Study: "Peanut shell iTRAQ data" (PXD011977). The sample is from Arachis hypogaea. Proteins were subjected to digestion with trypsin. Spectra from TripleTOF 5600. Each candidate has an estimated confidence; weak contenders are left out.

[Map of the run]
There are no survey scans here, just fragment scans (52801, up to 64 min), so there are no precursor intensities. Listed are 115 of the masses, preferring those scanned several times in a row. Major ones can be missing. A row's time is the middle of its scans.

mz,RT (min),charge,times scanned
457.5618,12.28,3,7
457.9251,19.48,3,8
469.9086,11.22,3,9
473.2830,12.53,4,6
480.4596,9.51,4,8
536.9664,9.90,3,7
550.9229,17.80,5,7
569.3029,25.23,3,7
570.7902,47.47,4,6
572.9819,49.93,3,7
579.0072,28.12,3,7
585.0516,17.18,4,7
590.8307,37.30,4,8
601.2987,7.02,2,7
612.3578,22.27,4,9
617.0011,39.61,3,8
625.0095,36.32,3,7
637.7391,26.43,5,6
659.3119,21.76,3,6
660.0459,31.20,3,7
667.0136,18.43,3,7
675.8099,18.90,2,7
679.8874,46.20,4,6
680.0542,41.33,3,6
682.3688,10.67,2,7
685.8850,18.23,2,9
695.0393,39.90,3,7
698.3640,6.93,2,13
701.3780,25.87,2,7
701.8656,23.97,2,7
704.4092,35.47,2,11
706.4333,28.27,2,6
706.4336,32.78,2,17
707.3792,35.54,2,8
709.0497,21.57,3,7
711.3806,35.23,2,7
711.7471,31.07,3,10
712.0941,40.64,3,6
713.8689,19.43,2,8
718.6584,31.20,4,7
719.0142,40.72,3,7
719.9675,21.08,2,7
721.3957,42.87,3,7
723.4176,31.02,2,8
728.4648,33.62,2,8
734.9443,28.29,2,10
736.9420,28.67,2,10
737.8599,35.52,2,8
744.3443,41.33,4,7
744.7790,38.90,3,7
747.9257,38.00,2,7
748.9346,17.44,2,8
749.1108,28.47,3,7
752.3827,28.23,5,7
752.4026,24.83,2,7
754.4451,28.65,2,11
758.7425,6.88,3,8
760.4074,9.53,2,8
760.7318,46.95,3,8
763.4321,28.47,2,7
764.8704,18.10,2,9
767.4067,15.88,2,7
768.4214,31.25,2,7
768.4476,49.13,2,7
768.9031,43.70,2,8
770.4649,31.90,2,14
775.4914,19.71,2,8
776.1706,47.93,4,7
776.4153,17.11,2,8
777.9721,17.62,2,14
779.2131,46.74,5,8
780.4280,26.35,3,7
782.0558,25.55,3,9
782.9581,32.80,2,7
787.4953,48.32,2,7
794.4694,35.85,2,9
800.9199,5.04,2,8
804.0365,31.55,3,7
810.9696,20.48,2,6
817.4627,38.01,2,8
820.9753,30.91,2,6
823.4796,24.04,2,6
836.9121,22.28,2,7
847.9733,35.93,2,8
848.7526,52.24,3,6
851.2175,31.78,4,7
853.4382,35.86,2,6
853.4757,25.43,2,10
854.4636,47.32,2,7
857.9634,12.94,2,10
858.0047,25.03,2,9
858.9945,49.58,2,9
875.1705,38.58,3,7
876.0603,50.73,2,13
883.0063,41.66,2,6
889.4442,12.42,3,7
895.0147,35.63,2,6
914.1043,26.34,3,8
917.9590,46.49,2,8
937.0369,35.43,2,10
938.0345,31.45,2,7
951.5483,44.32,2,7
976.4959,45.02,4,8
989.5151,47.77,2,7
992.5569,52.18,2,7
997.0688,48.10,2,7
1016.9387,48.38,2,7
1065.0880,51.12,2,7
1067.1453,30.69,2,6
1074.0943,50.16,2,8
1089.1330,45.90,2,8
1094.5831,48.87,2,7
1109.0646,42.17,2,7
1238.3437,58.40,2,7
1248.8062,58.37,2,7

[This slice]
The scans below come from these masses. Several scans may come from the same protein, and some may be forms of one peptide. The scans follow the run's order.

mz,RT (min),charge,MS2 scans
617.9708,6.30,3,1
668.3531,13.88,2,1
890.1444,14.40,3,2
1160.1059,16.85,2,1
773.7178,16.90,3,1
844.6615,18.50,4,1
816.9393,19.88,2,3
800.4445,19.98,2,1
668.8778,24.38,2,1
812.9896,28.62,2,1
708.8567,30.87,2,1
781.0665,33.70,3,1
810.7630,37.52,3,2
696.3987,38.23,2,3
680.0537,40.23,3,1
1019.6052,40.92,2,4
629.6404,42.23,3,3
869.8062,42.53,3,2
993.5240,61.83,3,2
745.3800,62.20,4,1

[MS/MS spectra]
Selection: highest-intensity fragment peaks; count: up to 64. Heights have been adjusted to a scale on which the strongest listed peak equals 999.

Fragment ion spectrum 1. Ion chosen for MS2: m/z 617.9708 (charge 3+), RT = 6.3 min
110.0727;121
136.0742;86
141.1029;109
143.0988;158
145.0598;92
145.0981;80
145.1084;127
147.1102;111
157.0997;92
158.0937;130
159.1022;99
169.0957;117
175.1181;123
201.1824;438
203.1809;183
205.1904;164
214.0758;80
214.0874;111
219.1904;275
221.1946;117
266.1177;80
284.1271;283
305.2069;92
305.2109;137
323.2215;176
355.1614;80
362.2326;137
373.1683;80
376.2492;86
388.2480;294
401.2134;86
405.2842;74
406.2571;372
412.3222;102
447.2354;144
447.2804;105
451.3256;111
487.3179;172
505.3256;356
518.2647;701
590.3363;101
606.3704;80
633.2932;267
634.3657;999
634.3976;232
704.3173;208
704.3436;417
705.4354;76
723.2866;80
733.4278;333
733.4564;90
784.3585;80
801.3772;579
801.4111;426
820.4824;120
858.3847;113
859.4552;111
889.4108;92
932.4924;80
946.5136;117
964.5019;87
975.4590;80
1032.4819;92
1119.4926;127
Fragment assignments: 634.3657 is b3; 518.2647 is y5; 801.3772 is y8; 704.3436 is y7; 406.2571 is b1; 505.3256 is b2; 733.4278 is b4; 633.2932 is y6; 487.3179 is b2-H2O; 447.2354 is y4; 305.2109 is tag ion; 158.0937 is y1-NH3; 1119.4926 is y12; 175.1181 is y1; 820.4824 is b5; 946.5136 is b7-H2O; 169.0957 is int PA; 141.1029 is int PA-CO; 145.0598 is int SG; 1032.4819 is y11; 964.5019 is b7; 784.3585 is y8-NH3; 355.1614 is int PADA; 373.1683 is int EVSG; 606.3704 is a3; 975.4590 is y10
Peptide: [iTRAQ8plex]-TVEVSGSSPADASQGR (0.99)
Source protein: Mediator of RNA polymerase II transcription subunit 14 (Ahy_B06g081219, A0A444YKN4)

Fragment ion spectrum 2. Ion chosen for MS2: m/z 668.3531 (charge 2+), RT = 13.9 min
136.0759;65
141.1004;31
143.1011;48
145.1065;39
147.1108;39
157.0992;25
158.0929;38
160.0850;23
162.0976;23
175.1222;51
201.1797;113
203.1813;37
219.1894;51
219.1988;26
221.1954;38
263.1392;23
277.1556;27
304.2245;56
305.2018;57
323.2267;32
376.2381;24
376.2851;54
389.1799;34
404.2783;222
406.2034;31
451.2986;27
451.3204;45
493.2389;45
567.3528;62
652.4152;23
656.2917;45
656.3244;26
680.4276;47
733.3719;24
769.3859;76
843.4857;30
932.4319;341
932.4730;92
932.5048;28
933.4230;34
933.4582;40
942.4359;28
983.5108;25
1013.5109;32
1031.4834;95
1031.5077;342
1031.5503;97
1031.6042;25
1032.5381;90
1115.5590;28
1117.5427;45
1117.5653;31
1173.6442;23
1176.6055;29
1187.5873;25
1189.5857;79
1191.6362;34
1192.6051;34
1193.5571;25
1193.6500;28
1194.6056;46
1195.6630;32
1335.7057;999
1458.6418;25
Fragment assignments: 932.4319 is y8; 404.2783 is b1; 769.3859 is y7; 136.0759 is imm. Y; 567.3528 is b2; 376.2851 is a1; 175.1222 is y1; 680.4276 is b3; 656.2917 is y6; 493.2389 is y5; 158.0929 is y1-NH3; 389.1799 is y4-NH3; 406.2034 is y4; 843.4857 is b4
Peptide: [iTRAQ8plex]-VYIYSSGSR (0.99)
Source protein: Probable bifunctional methylthioribulose-1-phosphate dehydratase/enolase-phosphatase E1 (Ahy_B08g092587, A0A444Y4A9)

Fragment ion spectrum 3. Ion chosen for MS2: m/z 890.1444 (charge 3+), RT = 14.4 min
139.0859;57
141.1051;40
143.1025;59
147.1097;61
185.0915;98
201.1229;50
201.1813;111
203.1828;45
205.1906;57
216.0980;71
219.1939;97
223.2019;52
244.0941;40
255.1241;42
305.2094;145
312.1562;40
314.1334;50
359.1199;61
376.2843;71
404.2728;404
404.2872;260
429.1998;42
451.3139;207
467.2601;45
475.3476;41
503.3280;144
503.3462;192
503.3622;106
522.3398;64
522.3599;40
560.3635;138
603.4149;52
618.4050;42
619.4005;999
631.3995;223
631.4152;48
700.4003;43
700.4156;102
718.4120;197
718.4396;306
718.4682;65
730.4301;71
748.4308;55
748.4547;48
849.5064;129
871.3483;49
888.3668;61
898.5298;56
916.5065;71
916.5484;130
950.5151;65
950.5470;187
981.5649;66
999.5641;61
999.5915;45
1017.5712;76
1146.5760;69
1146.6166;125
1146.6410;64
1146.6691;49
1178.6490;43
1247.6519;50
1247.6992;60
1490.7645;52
Fragment assignments: 619.4005 is y3; 718.4396 is b5; 404.2872 is b1; 451.3139 is y1; 503.3462 is b2; 950.5470 is y6; 560.3635 is b3; 916.5484 is b7; 849.5064 is y5; 700.4156 is b5-H2O; 185.0915 is int SP; 1017.5712 is b8; 216.0980 is int TN; 376.2843 is a1; 730.4301 is y4-H2O; 1146.6410 is b9; 359.1199 is int NED; 999.5641 is b8-H2O; 1247.6992 is b10; 898.5298 is b7-H2O; 603.4149 is a4; 1490.7645 is b12; 748.4547 is y4; 631.4152 is b4; 467.2601 is y6-NH3²⁺; 1178.6490 is y8; 429.1998 is int PTTE; 475.3476 is a2; 522.3599 is y2; 244.0941 is int NE
Peptide: [iTRAQ8plex]-VVGASPTTETNEDITTEPAK[iTRAQ8plex] (0.99)
Source protein: Pentacotripeptide-repeat region of PRORP domain-containing protein (Ahy_B09g100236, A0A444XX80)

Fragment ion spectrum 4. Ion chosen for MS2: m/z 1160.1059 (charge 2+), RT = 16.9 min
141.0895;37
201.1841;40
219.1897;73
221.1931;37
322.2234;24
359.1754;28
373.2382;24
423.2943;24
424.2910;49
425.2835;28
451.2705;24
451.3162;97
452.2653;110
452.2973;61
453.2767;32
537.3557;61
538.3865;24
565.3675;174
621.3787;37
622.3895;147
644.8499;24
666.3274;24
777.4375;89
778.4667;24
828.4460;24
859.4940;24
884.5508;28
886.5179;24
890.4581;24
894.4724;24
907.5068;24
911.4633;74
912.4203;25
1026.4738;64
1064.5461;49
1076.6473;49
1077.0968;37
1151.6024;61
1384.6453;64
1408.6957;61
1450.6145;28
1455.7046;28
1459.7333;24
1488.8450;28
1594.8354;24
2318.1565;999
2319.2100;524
Fragment assignments: 565.3675 is b2; 622.3895 is y3; 451.3162 is y1; 777.4375 is b4; 911.4633 is y6; 1384.6453 is y10; 1408.6957 is b10; 424.2910 is a1; 1064.5461 is b7; 1455.7046 is y11
Peptide: [iTRAQ8plex]-FLPDSAETQDSSDGNK[iTRAQ8plex] (0.99)
Source protein: Pentacotripeptide-repeat region of PRORP domain-containing protein (Ahy_B09g100236, A0A444XX80)

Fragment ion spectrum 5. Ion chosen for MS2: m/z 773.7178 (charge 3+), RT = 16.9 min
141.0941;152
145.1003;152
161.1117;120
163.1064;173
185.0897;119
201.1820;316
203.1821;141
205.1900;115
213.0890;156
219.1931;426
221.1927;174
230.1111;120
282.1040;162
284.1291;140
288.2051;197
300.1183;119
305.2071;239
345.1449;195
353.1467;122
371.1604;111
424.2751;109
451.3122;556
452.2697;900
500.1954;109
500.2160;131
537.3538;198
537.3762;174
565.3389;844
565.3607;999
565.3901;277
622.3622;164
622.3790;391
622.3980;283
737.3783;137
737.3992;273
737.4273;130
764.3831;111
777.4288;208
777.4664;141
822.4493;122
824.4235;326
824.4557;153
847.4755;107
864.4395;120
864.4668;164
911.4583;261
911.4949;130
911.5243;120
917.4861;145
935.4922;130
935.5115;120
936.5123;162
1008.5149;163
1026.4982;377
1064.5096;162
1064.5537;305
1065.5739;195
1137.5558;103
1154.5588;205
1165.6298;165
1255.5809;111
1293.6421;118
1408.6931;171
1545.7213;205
The same neutral mass as scan 4, at another charge and at about the same time. Shared peaks include scan 4's b2, b4, b7, b10, y1, y3 and y6.
Fragment assignments: 565.3607 is b2; 452.2697 is b1; 451.3122 is y1; 622.3790 is y3; 1026.4982 is y7; 1064.5537 is b7; 737.3992 is y4; 911.4583 is y6; 777.4288 is b4; 1154.5588 is y8; 537.3762 is a2; 1408.6931 is b10; 864.4668 is b5; 824.4557 is y5; 917.4861 is b6-H2O; 935.5115 is b6; 300.1183 is int PDS; 1293.6421 is b9; 1255.5809 is y9; 500.1954 is int PDSAE
Peptide: [iTRAQ8plex]-FLPDSAETQDSSDGNK[iTRAQ8plex] (0.99)
Source protein: Pentacotripeptide-repeat region of PRORP domain-containing protein (Ahy_B09g100236, A0A444XX80)

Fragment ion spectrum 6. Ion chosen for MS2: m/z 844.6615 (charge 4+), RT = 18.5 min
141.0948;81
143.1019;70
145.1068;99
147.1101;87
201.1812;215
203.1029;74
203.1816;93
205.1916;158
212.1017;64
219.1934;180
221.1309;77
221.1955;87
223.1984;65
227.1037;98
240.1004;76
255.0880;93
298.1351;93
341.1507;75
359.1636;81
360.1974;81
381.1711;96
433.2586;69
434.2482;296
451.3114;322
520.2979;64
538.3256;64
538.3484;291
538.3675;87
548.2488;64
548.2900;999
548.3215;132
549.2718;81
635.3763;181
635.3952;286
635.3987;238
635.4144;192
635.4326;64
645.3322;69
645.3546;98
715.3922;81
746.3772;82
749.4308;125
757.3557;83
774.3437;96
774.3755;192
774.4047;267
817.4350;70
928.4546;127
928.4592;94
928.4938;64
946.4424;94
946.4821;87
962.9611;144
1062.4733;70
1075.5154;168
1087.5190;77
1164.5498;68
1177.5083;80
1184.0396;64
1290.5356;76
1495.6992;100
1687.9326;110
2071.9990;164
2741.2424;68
Fragment assignments: 548.2900 is b2; 451.3114 is y1; 434.2482 is b1; 538.3484 is y2; 774.4047 is b4; 635.3987 is y3; 1075.5154 is b7; 2071.9990 is y15; 962.9611 is y14²⁺; 749.4308 is y4; 227.1037 is int PE; 645.3546 is b3; 928.4592 is b6-H2O; 946.4821 is b6; 757.3557 is b4-NH3; 359.1636 is int SRD; 2741.2424 is b21; 1184.0396 is b18²⁺; 520.2979 is a2; 212.1017 is int NP
Peptide: [iTRAQ8plex]-ENPEATEQTFNSNISRDEMENPSK[iTRAQ8plex] (0.99)
Source protein: Pentacotripeptide-repeat region of PRORP domain-containing protein (Ahy_B09g100236, A0A444XX80)

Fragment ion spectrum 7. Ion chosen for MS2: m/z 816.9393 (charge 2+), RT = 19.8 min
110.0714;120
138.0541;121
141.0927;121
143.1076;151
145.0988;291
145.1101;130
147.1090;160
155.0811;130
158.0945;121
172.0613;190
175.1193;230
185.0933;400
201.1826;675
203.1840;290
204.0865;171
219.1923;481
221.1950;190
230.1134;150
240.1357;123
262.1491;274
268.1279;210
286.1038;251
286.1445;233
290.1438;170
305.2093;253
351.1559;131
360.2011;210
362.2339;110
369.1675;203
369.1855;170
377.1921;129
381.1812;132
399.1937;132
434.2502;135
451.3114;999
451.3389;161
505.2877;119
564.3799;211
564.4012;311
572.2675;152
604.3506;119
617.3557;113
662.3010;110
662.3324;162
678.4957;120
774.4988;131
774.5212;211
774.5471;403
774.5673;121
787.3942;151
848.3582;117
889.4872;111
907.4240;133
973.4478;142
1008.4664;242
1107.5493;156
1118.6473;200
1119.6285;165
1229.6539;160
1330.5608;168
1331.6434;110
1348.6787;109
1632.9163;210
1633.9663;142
Fragment assignments: 451.3114 is y1; 774.5471 is y4; 185.0933 is b2; 564.4012 is y2; 286.1445 is b3; 268.1279 is b3-H2O; 1118.6473 is y7; 369.1855 is b4-H2O; 1229.6539 is y8-NH3
Peptide: [Acetyl]-AATTQDDNPLLK[iTRAQ8plex] (0.99)
Source protein: oligopeptidase A (Ahy_A03g011221, A0A445DQ26)

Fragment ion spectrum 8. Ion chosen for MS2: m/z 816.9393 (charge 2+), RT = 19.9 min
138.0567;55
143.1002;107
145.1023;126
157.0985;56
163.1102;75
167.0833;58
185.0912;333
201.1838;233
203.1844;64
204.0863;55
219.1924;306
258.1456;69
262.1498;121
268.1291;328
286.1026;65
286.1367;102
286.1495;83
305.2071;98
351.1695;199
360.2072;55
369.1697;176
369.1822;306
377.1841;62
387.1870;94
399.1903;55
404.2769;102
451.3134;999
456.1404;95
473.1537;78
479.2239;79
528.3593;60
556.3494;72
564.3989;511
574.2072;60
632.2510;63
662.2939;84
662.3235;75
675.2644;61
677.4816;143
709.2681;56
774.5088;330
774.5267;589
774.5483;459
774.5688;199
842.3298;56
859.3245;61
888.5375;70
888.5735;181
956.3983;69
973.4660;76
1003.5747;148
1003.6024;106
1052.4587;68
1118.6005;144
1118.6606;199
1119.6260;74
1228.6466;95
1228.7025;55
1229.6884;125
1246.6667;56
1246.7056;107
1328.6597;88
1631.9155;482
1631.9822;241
Same precursor as scan 7 and at about the same time. The peaks in common include scan 7's b2, b3, y1, y2 and y4.
Fragment assignments: 451.3134 is y1; 564.3989 is y2; 774.5483 is y4; 185.0912 is b2; 268.1291 is b3-H2O; 369.1822 is b4-H2O; 888.5735 is y5; 677.4816 is y3; 1229.6884 is y8-NH3; 1246.7056 is y8; 1003.6024 is y6; 286.1367 is b3; 387.1870 is b4; 258.1456 is a3; 956.3983 is b9; 1052.4587 is b10-NH3; 859.3245 is b8; 167.0833 is b2-H2O; 842.3298 is b8-NH3; 157.0985 is a2; 1228.7025 is y8-H2O
Peptide: [Acetyl]-AATTQDDNPLLK[iTRAQ8plex] (0.99)
Source protein: oligopeptidase A (Ahy_A03g011221, A0A445DQ26)

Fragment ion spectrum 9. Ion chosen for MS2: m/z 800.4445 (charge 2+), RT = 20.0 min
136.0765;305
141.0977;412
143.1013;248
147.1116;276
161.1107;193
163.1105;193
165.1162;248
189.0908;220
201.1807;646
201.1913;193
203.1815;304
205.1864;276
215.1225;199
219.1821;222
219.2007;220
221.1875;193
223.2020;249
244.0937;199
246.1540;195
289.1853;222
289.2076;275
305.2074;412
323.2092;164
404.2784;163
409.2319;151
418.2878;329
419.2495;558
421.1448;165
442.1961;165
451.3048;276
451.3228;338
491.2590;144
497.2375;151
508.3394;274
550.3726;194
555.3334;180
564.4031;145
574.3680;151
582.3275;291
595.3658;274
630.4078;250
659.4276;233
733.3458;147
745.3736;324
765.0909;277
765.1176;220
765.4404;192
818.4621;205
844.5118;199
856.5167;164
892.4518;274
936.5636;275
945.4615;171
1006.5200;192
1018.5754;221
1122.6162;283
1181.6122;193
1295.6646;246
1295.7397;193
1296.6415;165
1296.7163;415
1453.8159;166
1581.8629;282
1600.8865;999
Fragment assignments: 419.2495 is b1; 451.3228 is y1; 745.3736 is b3; 136.0765 is imm. Y; 582.3275 is b2; 595.3658 is y3; 508.3394 is y2; 892.4518 is b4; 1018.5754 is y6
Peptide: [iTRAQ8plex]-NYYFISGK[iTRAQ8plex] (0.99)
Source protein: Phytocyanin domain-containing protein (Ahy_A10g047576, A0A445B2W9)

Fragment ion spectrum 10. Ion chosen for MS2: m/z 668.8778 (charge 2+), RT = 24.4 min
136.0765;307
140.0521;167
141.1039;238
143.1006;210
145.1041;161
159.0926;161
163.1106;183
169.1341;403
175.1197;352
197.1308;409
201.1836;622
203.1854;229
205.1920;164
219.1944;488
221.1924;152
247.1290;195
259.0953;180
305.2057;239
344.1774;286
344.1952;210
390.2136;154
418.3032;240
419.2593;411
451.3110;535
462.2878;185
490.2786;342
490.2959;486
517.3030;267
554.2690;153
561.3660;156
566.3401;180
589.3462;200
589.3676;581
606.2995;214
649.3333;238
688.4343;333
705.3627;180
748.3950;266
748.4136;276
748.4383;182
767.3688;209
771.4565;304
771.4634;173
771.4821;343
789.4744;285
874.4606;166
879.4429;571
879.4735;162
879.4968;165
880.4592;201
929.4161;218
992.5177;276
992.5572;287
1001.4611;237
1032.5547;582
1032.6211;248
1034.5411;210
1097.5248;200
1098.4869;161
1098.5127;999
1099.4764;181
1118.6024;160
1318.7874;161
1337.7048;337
Fragment assignments: 175.1197 is y1; 517.3030 is y5
Peptide: [iTRAQ8plex]-SSVLESVVGR (0.60); else [iTRAQ8plex]-QVGSLRSER via the M+1 peak (0.05)
The fragments do not clearly separate these candidates.
Source protein: a variant or close relative of Dynamin-type G domain-containing protein (Ahy_A03g012897, A0A445DUF4), if the peptide is right

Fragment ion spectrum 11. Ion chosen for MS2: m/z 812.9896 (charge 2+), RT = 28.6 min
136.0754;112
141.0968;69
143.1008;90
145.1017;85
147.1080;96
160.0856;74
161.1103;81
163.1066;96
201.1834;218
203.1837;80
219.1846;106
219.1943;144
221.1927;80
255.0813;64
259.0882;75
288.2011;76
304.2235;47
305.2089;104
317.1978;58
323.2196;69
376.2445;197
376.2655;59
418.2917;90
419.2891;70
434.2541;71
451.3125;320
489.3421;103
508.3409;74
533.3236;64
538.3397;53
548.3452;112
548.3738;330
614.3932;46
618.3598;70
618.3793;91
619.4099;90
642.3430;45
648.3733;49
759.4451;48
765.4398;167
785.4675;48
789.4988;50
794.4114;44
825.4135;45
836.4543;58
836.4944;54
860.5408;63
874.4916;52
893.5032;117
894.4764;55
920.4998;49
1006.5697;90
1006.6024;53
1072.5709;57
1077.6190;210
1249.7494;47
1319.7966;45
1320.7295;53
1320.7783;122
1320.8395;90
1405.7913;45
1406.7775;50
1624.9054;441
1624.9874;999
Fragment assignments: 1624.9874 is precursor; 548.3738 is y2; 451.3125 is y1; 1077.6190 is b8; 376.2445 is b1; 765.4398 is b4; 893.5032 is b6; 489.3421 is b2; 618.3793 is b3; 619.4099 is y3; 860.5408 is y6; 836.4944 is b5; 1006.6024 is b7; 789.4988 is y5; 1249.7494 is y9
Peptide: [iTRAQ8plex]-ALEFAGLAPK[iTRAQ8plex] (0.99)
Source protein: Methyltransferase (Ahy_A03g013859, A0A445DWC1)

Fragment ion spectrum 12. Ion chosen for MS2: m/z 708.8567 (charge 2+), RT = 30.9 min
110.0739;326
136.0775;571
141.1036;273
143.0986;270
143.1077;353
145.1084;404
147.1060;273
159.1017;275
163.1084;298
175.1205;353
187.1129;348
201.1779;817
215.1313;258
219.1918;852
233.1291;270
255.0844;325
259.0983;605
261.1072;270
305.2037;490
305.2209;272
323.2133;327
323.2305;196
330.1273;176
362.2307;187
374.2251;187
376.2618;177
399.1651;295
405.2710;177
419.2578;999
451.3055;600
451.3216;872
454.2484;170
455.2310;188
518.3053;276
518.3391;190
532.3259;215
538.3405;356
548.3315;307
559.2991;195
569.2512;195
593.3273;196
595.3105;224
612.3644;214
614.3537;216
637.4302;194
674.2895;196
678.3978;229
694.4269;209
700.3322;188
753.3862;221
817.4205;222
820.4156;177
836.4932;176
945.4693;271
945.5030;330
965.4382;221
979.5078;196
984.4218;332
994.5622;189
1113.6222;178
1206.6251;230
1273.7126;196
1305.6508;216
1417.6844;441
Fragment assignments: none
Peptide: no reliable match

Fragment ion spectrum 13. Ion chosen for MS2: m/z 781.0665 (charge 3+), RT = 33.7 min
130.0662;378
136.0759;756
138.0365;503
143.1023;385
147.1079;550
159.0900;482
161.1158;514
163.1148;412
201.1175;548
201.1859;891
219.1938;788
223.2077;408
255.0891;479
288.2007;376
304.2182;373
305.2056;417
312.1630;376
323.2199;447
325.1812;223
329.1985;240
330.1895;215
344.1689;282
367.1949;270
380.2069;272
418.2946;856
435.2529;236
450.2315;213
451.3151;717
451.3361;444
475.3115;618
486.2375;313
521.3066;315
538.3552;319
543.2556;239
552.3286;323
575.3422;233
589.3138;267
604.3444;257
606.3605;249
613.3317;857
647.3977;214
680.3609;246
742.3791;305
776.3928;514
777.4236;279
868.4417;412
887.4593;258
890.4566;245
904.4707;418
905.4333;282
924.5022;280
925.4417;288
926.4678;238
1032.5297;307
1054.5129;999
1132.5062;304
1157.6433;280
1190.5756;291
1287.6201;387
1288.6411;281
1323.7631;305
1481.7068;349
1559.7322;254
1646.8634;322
Fragment assignments: 1054.5129 is b7; 613.3317 is y6; 418.2946 is b1; 136.0759 is imm. Y; 475.3115 is b2; 776.3928 is y7; 904.4707 is y8; 868.4417 is b5; 1287.6201 is y12; 312.1630 is y3-NH3; 1032.5297 is y9; 1190.5756 is y11; 606.3605 is b3; 329.1985 is y3
Peptide: [iTRAQ8plex]-LGMFDGEPSAQQYGNLGPR (0.99)
Source protein: Fibronectin type III-like domain-containing protein (Ahy_B04g070162, A0A444ZFA5)

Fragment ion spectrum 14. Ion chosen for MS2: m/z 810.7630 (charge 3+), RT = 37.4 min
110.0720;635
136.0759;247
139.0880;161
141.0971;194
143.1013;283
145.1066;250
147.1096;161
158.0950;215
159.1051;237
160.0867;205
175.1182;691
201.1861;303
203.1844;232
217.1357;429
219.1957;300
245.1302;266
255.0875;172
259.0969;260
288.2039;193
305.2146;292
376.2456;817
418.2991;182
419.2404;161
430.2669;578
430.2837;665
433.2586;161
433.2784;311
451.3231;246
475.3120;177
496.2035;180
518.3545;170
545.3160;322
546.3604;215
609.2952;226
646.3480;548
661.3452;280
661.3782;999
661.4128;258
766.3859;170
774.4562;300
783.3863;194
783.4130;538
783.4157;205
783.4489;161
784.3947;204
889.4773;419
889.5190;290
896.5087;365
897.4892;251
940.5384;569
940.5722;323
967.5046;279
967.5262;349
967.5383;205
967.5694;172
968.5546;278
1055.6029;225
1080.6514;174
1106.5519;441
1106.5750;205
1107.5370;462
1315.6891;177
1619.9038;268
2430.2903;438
Fragment assignments: 661.3782 is b4; 376.2456 is b1; 175.1182 is y1; 430.2837 is y4; 110.0720 is imm. H; 646.3480 is y6; 783.4130 is y7; 1106.5519 is b8; 889.4773 is b6; 896.5087 is y8; 967.5262 is y9; 433.2784 is b2; 774.4562 is b5; 305.2146 is tag ion; 245.1302 is int PF; 546.3604 is b3; 158.0950 is y1-NH3; 288.2039 is y2; 766.3859 is y7-NH3; 518.3545 is a3
Peptide: [iTRAQ8plex]-AGLDLDC[Carbamidomethyl]GPFLAIHTDAAIR (0.99)
Source protein: Fibronectin type III-like domain-containing protein (Ahy_B04g070162, A0A444ZFA5)

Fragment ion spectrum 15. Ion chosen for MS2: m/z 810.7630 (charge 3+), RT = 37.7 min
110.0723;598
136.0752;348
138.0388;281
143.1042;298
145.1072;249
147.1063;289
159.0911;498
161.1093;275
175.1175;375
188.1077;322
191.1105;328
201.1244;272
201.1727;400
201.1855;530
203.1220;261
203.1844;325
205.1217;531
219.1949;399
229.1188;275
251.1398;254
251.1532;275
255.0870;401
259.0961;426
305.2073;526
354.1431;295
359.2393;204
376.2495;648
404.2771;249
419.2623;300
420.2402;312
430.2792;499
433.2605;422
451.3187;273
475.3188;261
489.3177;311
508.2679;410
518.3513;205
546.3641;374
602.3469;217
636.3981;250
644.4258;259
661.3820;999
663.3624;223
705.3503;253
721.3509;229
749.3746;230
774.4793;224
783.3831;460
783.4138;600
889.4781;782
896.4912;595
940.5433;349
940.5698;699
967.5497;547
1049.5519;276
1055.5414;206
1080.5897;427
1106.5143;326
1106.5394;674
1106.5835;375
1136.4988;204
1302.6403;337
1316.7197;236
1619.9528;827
The same precursor as scan 14 and at about the same time. Shared peaks include that scan's b3, b4, b6, b8, y1, y4, y7 and y8.
Fragment assignments: 661.3820 is b4; 889.4781 is b6; 1106.5394 is b8; 376.2495 is b1; 783.4138 is y7; 110.0723 is imm. H; 896.4912 is y8; 967.5497 is y9; 430.2792 is y4; 175.1175 is y1; 546.3641 is b3; 354.1431 is int HTD; 774.4793 is b5; 518.3513 is a3; 359.2393 is y3
Peptide: [iTRAQ8plex]-AGLDLDC[Carbamidomethyl]GPFLAIHTDAAIR (0.99)
Source protein: Fibronectin type III-like domain-containing protein (Ahy_B04g070162, A0A444ZFA5)

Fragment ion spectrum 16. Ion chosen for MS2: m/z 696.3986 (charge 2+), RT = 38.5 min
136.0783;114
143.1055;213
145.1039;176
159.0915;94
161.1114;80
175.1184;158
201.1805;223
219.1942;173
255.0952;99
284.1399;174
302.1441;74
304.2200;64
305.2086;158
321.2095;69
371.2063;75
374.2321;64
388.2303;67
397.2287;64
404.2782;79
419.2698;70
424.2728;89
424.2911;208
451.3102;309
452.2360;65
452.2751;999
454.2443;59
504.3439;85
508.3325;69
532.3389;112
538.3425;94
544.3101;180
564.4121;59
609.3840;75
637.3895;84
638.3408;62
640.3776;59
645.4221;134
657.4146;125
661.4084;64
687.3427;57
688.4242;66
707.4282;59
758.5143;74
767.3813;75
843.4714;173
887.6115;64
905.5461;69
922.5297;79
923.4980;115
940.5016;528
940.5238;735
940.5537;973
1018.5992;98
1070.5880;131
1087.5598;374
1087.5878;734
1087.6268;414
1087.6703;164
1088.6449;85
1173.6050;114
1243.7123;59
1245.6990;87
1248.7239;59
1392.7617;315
Fragment assignments: 452.2751 is b1; 940.5238 is y8; 424.2911 is a1; 544.3101 is y5; 843.4714 is y7; 175.1184 is y1; 305.2086 is tag ion; 657.4146 is y6; 923.4980 is y8-NH3; 159.0915 is imm. W; 371.2063 is y3-NH3; 388.2303 is y3; 640.3776 is y6-NH3; 707.4282 is a3
Peptide: [iTRAQ8plex]-FPWIGVVNR (0.99)
Source protein: Dynamin-type G domain-containing protein (Ahy_A03g012897, A0A445DUF4)

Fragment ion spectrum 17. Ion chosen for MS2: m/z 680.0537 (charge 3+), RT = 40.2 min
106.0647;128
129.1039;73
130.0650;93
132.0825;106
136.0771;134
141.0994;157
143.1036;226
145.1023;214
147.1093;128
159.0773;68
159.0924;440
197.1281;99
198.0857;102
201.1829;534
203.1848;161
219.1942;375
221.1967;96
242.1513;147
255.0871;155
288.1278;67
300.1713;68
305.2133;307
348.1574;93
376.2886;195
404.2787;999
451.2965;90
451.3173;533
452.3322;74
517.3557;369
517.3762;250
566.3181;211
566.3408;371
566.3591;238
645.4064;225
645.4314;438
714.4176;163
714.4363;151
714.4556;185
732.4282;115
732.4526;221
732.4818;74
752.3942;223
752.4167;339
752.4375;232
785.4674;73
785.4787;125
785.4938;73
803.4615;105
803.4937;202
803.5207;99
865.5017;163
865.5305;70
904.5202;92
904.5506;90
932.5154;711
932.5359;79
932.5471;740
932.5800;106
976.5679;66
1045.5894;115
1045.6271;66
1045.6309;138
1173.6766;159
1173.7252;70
Fragment assignments: 404.2787 is b1; 451.3173 is y1; 159.0924 is imm. W; 645.4314 is b3; 566.3408 is y2; 517.3557 is b2; 752.4167 is y3; 305.2133 is tag ion; 732.4526 is b4; 803.4937 is b5; 376.2886 is a1; 865.5017 is y4; 1173.6766 is b8; 714.4363 is b4-H2O; 785.4787 is b5-H2O; 932.5359 is b6; 1045.6271 is b7
Peptide: [iTRAQ8plex]-VLQSAELQLWDK[iTRAQ8plex] (0.99)
Source protein: Legume lectin domain-containing protein (Ahy_B09g098981, A0A444XSK8)

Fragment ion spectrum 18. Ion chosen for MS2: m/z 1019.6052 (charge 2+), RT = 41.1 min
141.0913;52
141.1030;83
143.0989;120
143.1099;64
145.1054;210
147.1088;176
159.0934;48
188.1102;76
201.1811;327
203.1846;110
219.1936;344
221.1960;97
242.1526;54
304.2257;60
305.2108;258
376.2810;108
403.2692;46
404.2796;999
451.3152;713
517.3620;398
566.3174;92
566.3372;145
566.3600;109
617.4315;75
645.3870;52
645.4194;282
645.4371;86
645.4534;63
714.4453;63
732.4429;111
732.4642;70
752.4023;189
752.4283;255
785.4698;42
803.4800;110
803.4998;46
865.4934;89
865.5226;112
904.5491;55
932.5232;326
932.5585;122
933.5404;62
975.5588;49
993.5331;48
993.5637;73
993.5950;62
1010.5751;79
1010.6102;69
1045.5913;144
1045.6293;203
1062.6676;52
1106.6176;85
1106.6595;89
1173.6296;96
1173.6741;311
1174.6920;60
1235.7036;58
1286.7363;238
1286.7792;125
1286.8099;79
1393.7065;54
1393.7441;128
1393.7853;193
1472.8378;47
Same neutral mass as scan 17, at another charge. The peaks in common include scan 17's b4, b5, b6, b7, b8, y1, y2 and y3.
Fragment assignments: 404.2796 is b1; 451.3152 is y1; 517.3620 is b2; 932.5232 is b6; 1173.6741 is b8; 645.4194 is b3; 305.2108 is tag ion; 752.4283 is y3; 1045.6293 is b7; 752.4023 is y10-H2O²⁺; 566.3372 is y2; 1393.7441 is y9; 1286.7792 is b9; 865.5226 is y4; 376.2810 is a1; 1106.6595 is y6; 1010.5751 is precursor-H2O²⁺; 617.4315 is a3; 993.5637 is y5; 732.4642 is b4; 714.4453 is b4-H2O; 1235.7036 is y7; 975.5588 is y5-H2O; 159.0934 is imm. W; 1472.8378 is b10; 803.4998 is b5; 785.4698 is b5-H2O
Peptide: [iTRAQ8plex]-VLQSAELQLWDK[iTRAQ8plex] (0.99)
Source protein: Legume lectin domain-containing protein (Ahy_B09g098981, A0A444XSK8)

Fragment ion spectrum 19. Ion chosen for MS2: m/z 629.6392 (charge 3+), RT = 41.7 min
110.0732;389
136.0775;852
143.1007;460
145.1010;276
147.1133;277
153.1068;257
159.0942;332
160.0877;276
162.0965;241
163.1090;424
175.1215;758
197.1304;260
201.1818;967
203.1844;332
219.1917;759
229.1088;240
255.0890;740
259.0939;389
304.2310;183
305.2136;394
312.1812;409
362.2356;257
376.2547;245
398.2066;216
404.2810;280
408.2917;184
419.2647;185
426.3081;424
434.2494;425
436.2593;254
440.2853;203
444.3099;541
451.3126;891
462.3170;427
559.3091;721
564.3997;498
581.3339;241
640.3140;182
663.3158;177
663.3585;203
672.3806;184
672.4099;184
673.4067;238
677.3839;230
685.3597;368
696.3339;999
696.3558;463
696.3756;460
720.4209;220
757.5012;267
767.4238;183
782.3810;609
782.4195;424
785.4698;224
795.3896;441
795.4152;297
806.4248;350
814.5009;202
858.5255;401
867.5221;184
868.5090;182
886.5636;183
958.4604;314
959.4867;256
Fragment assignments: 136.0775 is imm. Y; 175.1215 is y1; 696.3558 is b3; 434.2494 is b1; 782.4195 is y6; 312.1812 is y2; 305.2136 is tag ion; 110.0732 is imm. H; 685.3597 is y5; 795.4152 is b4; 581.3339 is b2
Peptide: [iTRAQ8plex]-EFDVYFPMLEHR (0.99)
Source protein: V-type proton ATPase subunit S1/VOA1 transmembrane domain-containing protein (Ahy_B03g067646, A0A445A7D3)

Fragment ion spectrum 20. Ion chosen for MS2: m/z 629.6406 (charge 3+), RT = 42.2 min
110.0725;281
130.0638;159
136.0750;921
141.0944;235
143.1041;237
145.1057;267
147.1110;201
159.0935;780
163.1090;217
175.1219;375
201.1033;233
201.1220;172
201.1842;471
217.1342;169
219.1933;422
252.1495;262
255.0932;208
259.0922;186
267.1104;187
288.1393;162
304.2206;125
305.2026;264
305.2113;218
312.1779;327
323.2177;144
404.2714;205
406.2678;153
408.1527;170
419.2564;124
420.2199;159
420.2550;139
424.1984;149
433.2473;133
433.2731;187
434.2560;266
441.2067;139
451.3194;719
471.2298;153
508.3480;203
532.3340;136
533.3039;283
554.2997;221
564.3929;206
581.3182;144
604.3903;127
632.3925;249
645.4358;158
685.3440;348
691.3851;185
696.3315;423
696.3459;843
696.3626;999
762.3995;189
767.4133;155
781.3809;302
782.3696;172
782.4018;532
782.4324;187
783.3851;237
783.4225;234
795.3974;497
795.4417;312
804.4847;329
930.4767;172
The same precursor as scan 19. The peaks in common include that scan's b1, b3, y1, y2, y5 and y6.
Fragment assignments: 136.0750 is imm. Y; 696.3459 is b3; 782.4018 is y6; 175.1219 is y1; 685.3440 is y5; 312.1779 is y2; 110.0725 is imm. H; 434.2560 is b1; 554.2997 is y4; 305.2113 is tag ion; 406.2678 is a1; 471.2298 is int PMLE; 424.1984 is y3-NH3; 581.3182 is b2
Peptide: [iTRAQ8plex]-EFDVYFPMLEHR (0.99)
Source protein: V-type proton ATPase subunit S1/VOA1 transmembrane domain-containing protein (Ahy_B03g067646, A0A445A7D3)

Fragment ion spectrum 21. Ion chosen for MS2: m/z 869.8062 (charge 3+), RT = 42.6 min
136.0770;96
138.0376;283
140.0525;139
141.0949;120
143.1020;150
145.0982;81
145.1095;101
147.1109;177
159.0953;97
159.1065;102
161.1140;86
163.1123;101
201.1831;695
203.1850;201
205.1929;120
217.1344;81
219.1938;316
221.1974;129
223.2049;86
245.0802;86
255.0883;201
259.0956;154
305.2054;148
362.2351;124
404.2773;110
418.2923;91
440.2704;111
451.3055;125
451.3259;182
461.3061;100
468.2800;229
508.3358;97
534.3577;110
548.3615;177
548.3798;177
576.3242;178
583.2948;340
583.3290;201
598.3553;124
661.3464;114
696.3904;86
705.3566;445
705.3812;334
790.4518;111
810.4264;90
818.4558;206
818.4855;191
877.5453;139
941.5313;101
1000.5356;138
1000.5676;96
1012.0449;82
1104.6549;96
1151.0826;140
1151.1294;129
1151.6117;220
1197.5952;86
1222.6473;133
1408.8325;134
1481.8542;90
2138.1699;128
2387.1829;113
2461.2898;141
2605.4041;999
Fragment assignments: 583.2948 is b2; 468.2800 is b1; 451.3259 is y1; 548.3798 is y2; 877.5453 is y5-H2O; 2138.1699 is y15; 136.0770 is imm. Y; 810.4264 is b4; 696.3904 is b3; 1012.0449 is y14²⁺
Peptide: [iTRAQ8plex]-YDINEEELRPFFSLPK[iTRAQ8plex] via the M+2 peak (0.45)
Source protein: oligopeptidase A (Ahy_A03g011221, A0A445DQ26), if the peptide is right

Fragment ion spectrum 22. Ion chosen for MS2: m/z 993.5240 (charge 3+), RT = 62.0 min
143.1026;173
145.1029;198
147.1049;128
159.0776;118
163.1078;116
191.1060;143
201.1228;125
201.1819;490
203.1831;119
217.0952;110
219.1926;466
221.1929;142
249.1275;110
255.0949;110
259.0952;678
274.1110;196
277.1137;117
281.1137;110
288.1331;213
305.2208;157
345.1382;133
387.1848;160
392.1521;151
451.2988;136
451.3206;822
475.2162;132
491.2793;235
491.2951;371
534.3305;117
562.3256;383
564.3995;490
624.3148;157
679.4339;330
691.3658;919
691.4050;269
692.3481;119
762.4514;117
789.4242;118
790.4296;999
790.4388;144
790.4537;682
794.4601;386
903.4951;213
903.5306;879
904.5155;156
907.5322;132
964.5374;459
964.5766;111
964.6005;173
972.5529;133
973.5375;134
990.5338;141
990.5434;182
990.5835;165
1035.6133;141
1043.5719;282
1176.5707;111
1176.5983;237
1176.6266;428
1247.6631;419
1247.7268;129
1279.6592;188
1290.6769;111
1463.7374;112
Fragment assignments: 691.3658 is b3; 903.5306 is b5; 451.3206 is y1; 564.3995 is y2; 1176.6266 is b8; 1247.6631 is b9; 794.4601 is y4; 562.3256 is b2; 491.2951 is b1; 679.4339 is y3; 1043.5719 is b7-H2O; 1279.6592 is y9; 990.5434 is b6; 790.4388 is b4; 1035.6133 is y7; 972.5529 is b6-H2O; 907.5322 is y5; 201.1228 is int LS; 159.0776 is int SA; 762.4514 is a4; 534.3305 is a2; 1463.7374 is b11-H2O; 964.5766 is y6
Peptide: [iTRAQ8plex]-WAEVLSADAFSAFEDAGLDDIK[iTRAQ8plex] (0.99)
Source protein: oligopeptidase A (Ahy_A03g011221, A0A445DQ26)

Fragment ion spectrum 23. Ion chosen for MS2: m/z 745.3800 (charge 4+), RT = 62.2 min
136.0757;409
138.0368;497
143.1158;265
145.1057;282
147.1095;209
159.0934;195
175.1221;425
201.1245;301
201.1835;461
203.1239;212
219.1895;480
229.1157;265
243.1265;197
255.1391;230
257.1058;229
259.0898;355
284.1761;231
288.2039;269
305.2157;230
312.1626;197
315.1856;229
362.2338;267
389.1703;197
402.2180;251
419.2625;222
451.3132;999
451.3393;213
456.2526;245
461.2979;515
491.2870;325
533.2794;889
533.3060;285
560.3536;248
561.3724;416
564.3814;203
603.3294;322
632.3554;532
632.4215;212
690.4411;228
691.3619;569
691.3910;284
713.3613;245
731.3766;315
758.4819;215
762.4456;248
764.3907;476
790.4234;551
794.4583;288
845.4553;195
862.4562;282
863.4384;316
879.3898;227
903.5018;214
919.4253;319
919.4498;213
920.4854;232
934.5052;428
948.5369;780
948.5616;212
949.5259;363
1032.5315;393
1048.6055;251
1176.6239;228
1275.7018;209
The same neutral mass as scan 22, at another charge and at about the same time. Shared peaks include that scan's b1, b3, b4, b8, y1 and y4.
Fragment assignments: 451.3132 is y1; 691.3619 is b3; 790.4234 is b4; 491.2870 is b1; 794.4583 is y4; 1176.6239 is b8; 903.5018 is b5; 159.0934 is imm. W
Peptide: [iTRAQ8plex]-WAEVLSADAFSAFEDAGLDDIK[iTRAQ8plex] (0.60)
Source protein: oligopeptidase A (Ahy_A03g011221, A0A445DQ26), if the peptide is right

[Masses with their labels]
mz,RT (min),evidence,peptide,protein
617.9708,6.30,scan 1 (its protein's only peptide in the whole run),[iTRAQ8plex]-TVEVSGSSPADASQGR,Mediator of RNA polymerase II transcription subunit 14 (A0A444YKN4) (rests on one peptide)
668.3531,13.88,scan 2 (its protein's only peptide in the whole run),[iTRAQ8plex]-VYIYSSGSR,Probable bifunctional methylthioribulose-1-phosphate dehydratase/enolase-phosphatase E1 (A0A444Y4A9) (rests on one peptide)
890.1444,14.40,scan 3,[iTRAQ8plex]-VVGASPTTETNEDITTEPAK[iTRAQ8plex],Pentacotripeptide-repeat region of PRORP domain-containing protein (A0A444XX80)
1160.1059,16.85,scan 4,[iTRAQ8plex]-FLPDSAETQDSSDGNK[iTRAQ8plex],Pentacotripeptide-repeat region of PRORP domain-containing protein (A0A444XX80)
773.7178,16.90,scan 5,[iTRAQ8plex]-FLPDSAETQDSSDGNK[iTRAQ8plex],Pentacotripeptide-repeat region of PRORP domain-containing protein (A0A444XX80)
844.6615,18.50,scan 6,[iTRAQ8plex]-ENPEATEQTFNSNISRDEMENPSK[iTRAQ8plex],Pentacotripeptide-repeat region of PRORP domain-containing protein (A0A444XX80)
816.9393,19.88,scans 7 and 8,[Acetyl]-AATTQDDNPLLK[iTRAQ8plex],oligopeptidase A (A0A445DQ26)
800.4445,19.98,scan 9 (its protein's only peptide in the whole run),[iTRAQ8plex]-NYYFISGK[iTRAQ8plex],Phytocyanin domain-containing protein (A0A445B2W9) (rests on one peptide)
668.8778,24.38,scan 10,[iTRAQ8plex]-SSVLESVVGR (uncertain),"a variant or close relative of Dynamin-type G domain-containing protein (A0A445DUF4), if the peptide is right"
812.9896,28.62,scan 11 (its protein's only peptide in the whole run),[iTRAQ8plex]-ALEFAGLAPK[iTRAQ8plex],Methyltransferase (A0A445DWC1) (rests on one peptide)
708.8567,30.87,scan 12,unknown,-
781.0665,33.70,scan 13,[iTRAQ8plex]-LGMFDGEPSAQQYGNLGPR,Fibronectin type III-like domain-containing protein (A0A444ZFA5)
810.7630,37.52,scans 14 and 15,[iTRAQ8plex]-AGLDLDC[Carbamidomethyl]GPFLAIHTDAAIR,Fibronectin type III-like domain-containing protein (A0A444ZFA5)
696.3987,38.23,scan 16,[iTRAQ8plex]-FPWIGVVNR,Dynamin-type G domain-containing protein (A0A445DUF4)
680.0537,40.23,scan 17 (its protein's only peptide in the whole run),[iTRAQ8plex]-VLQSAELQLWDK[iTRAQ8plex],Legume lectin domain-containing protein (A0A444XSK8) (rests on one peptide)
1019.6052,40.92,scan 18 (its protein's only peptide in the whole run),[iTRAQ8plex]-VLQSAELQLWDK[iTRAQ8plex],Legume lectin domain-containing protein (A0A444XSK8) (rests on one peptide)
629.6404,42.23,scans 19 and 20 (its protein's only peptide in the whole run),[iTRAQ8plex]-EFDVYFPMLEHR,V-type proton ATPase subunit S1/VOA1 transmembrane domain-containing protein (A0A445A7D3) (rests on one peptide)
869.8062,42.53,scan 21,[iTRAQ8plex]-YDINEEELRPFFSLPK[iTRAQ8plex] via the M+2 peak (only a guess),"oligopeptidase A (A0A445DQ26), if the peptide is right"
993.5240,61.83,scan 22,[iTRAQ8plex]-WAEVLSADAFSAFEDAGLDDIK[iTRAQ8plex],oligopeptidase A (A0A445DQ26)
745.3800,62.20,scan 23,[iTRAQ8plex]-WAEVLSADAFSAFEDAGLDDIK[iTRAQ8plex] (uncertain),"oligopeptidase A (A0A445DQ26), if the peptide is right"

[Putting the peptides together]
- Scans 3, 4, 5 and 6: 3 peptides of Pentacotripeptide-repeat region of PRORP domain-containing protein (Ahy_B09g100236, A0A444XX80). These scans cover residues 254-273, 352-367 and 422-445 of its 1148 residues.
- Scans 7, 8 and 22: 2 peptides of oligopeptidase A (Ahy_A03g011221, A0A445DQ26). These scans cover residues 2-13 and 668-689 of its 739 residues. Scans 21 and 23 may belong here too.
- Scans 13, 14 and 15: 2 peptides of Fibronectin type III-like domain-containing protein (Ahy_B04g070162, A0A444ZFA5). These scans cover residues 388-407 and 430-448 of its 841 residues.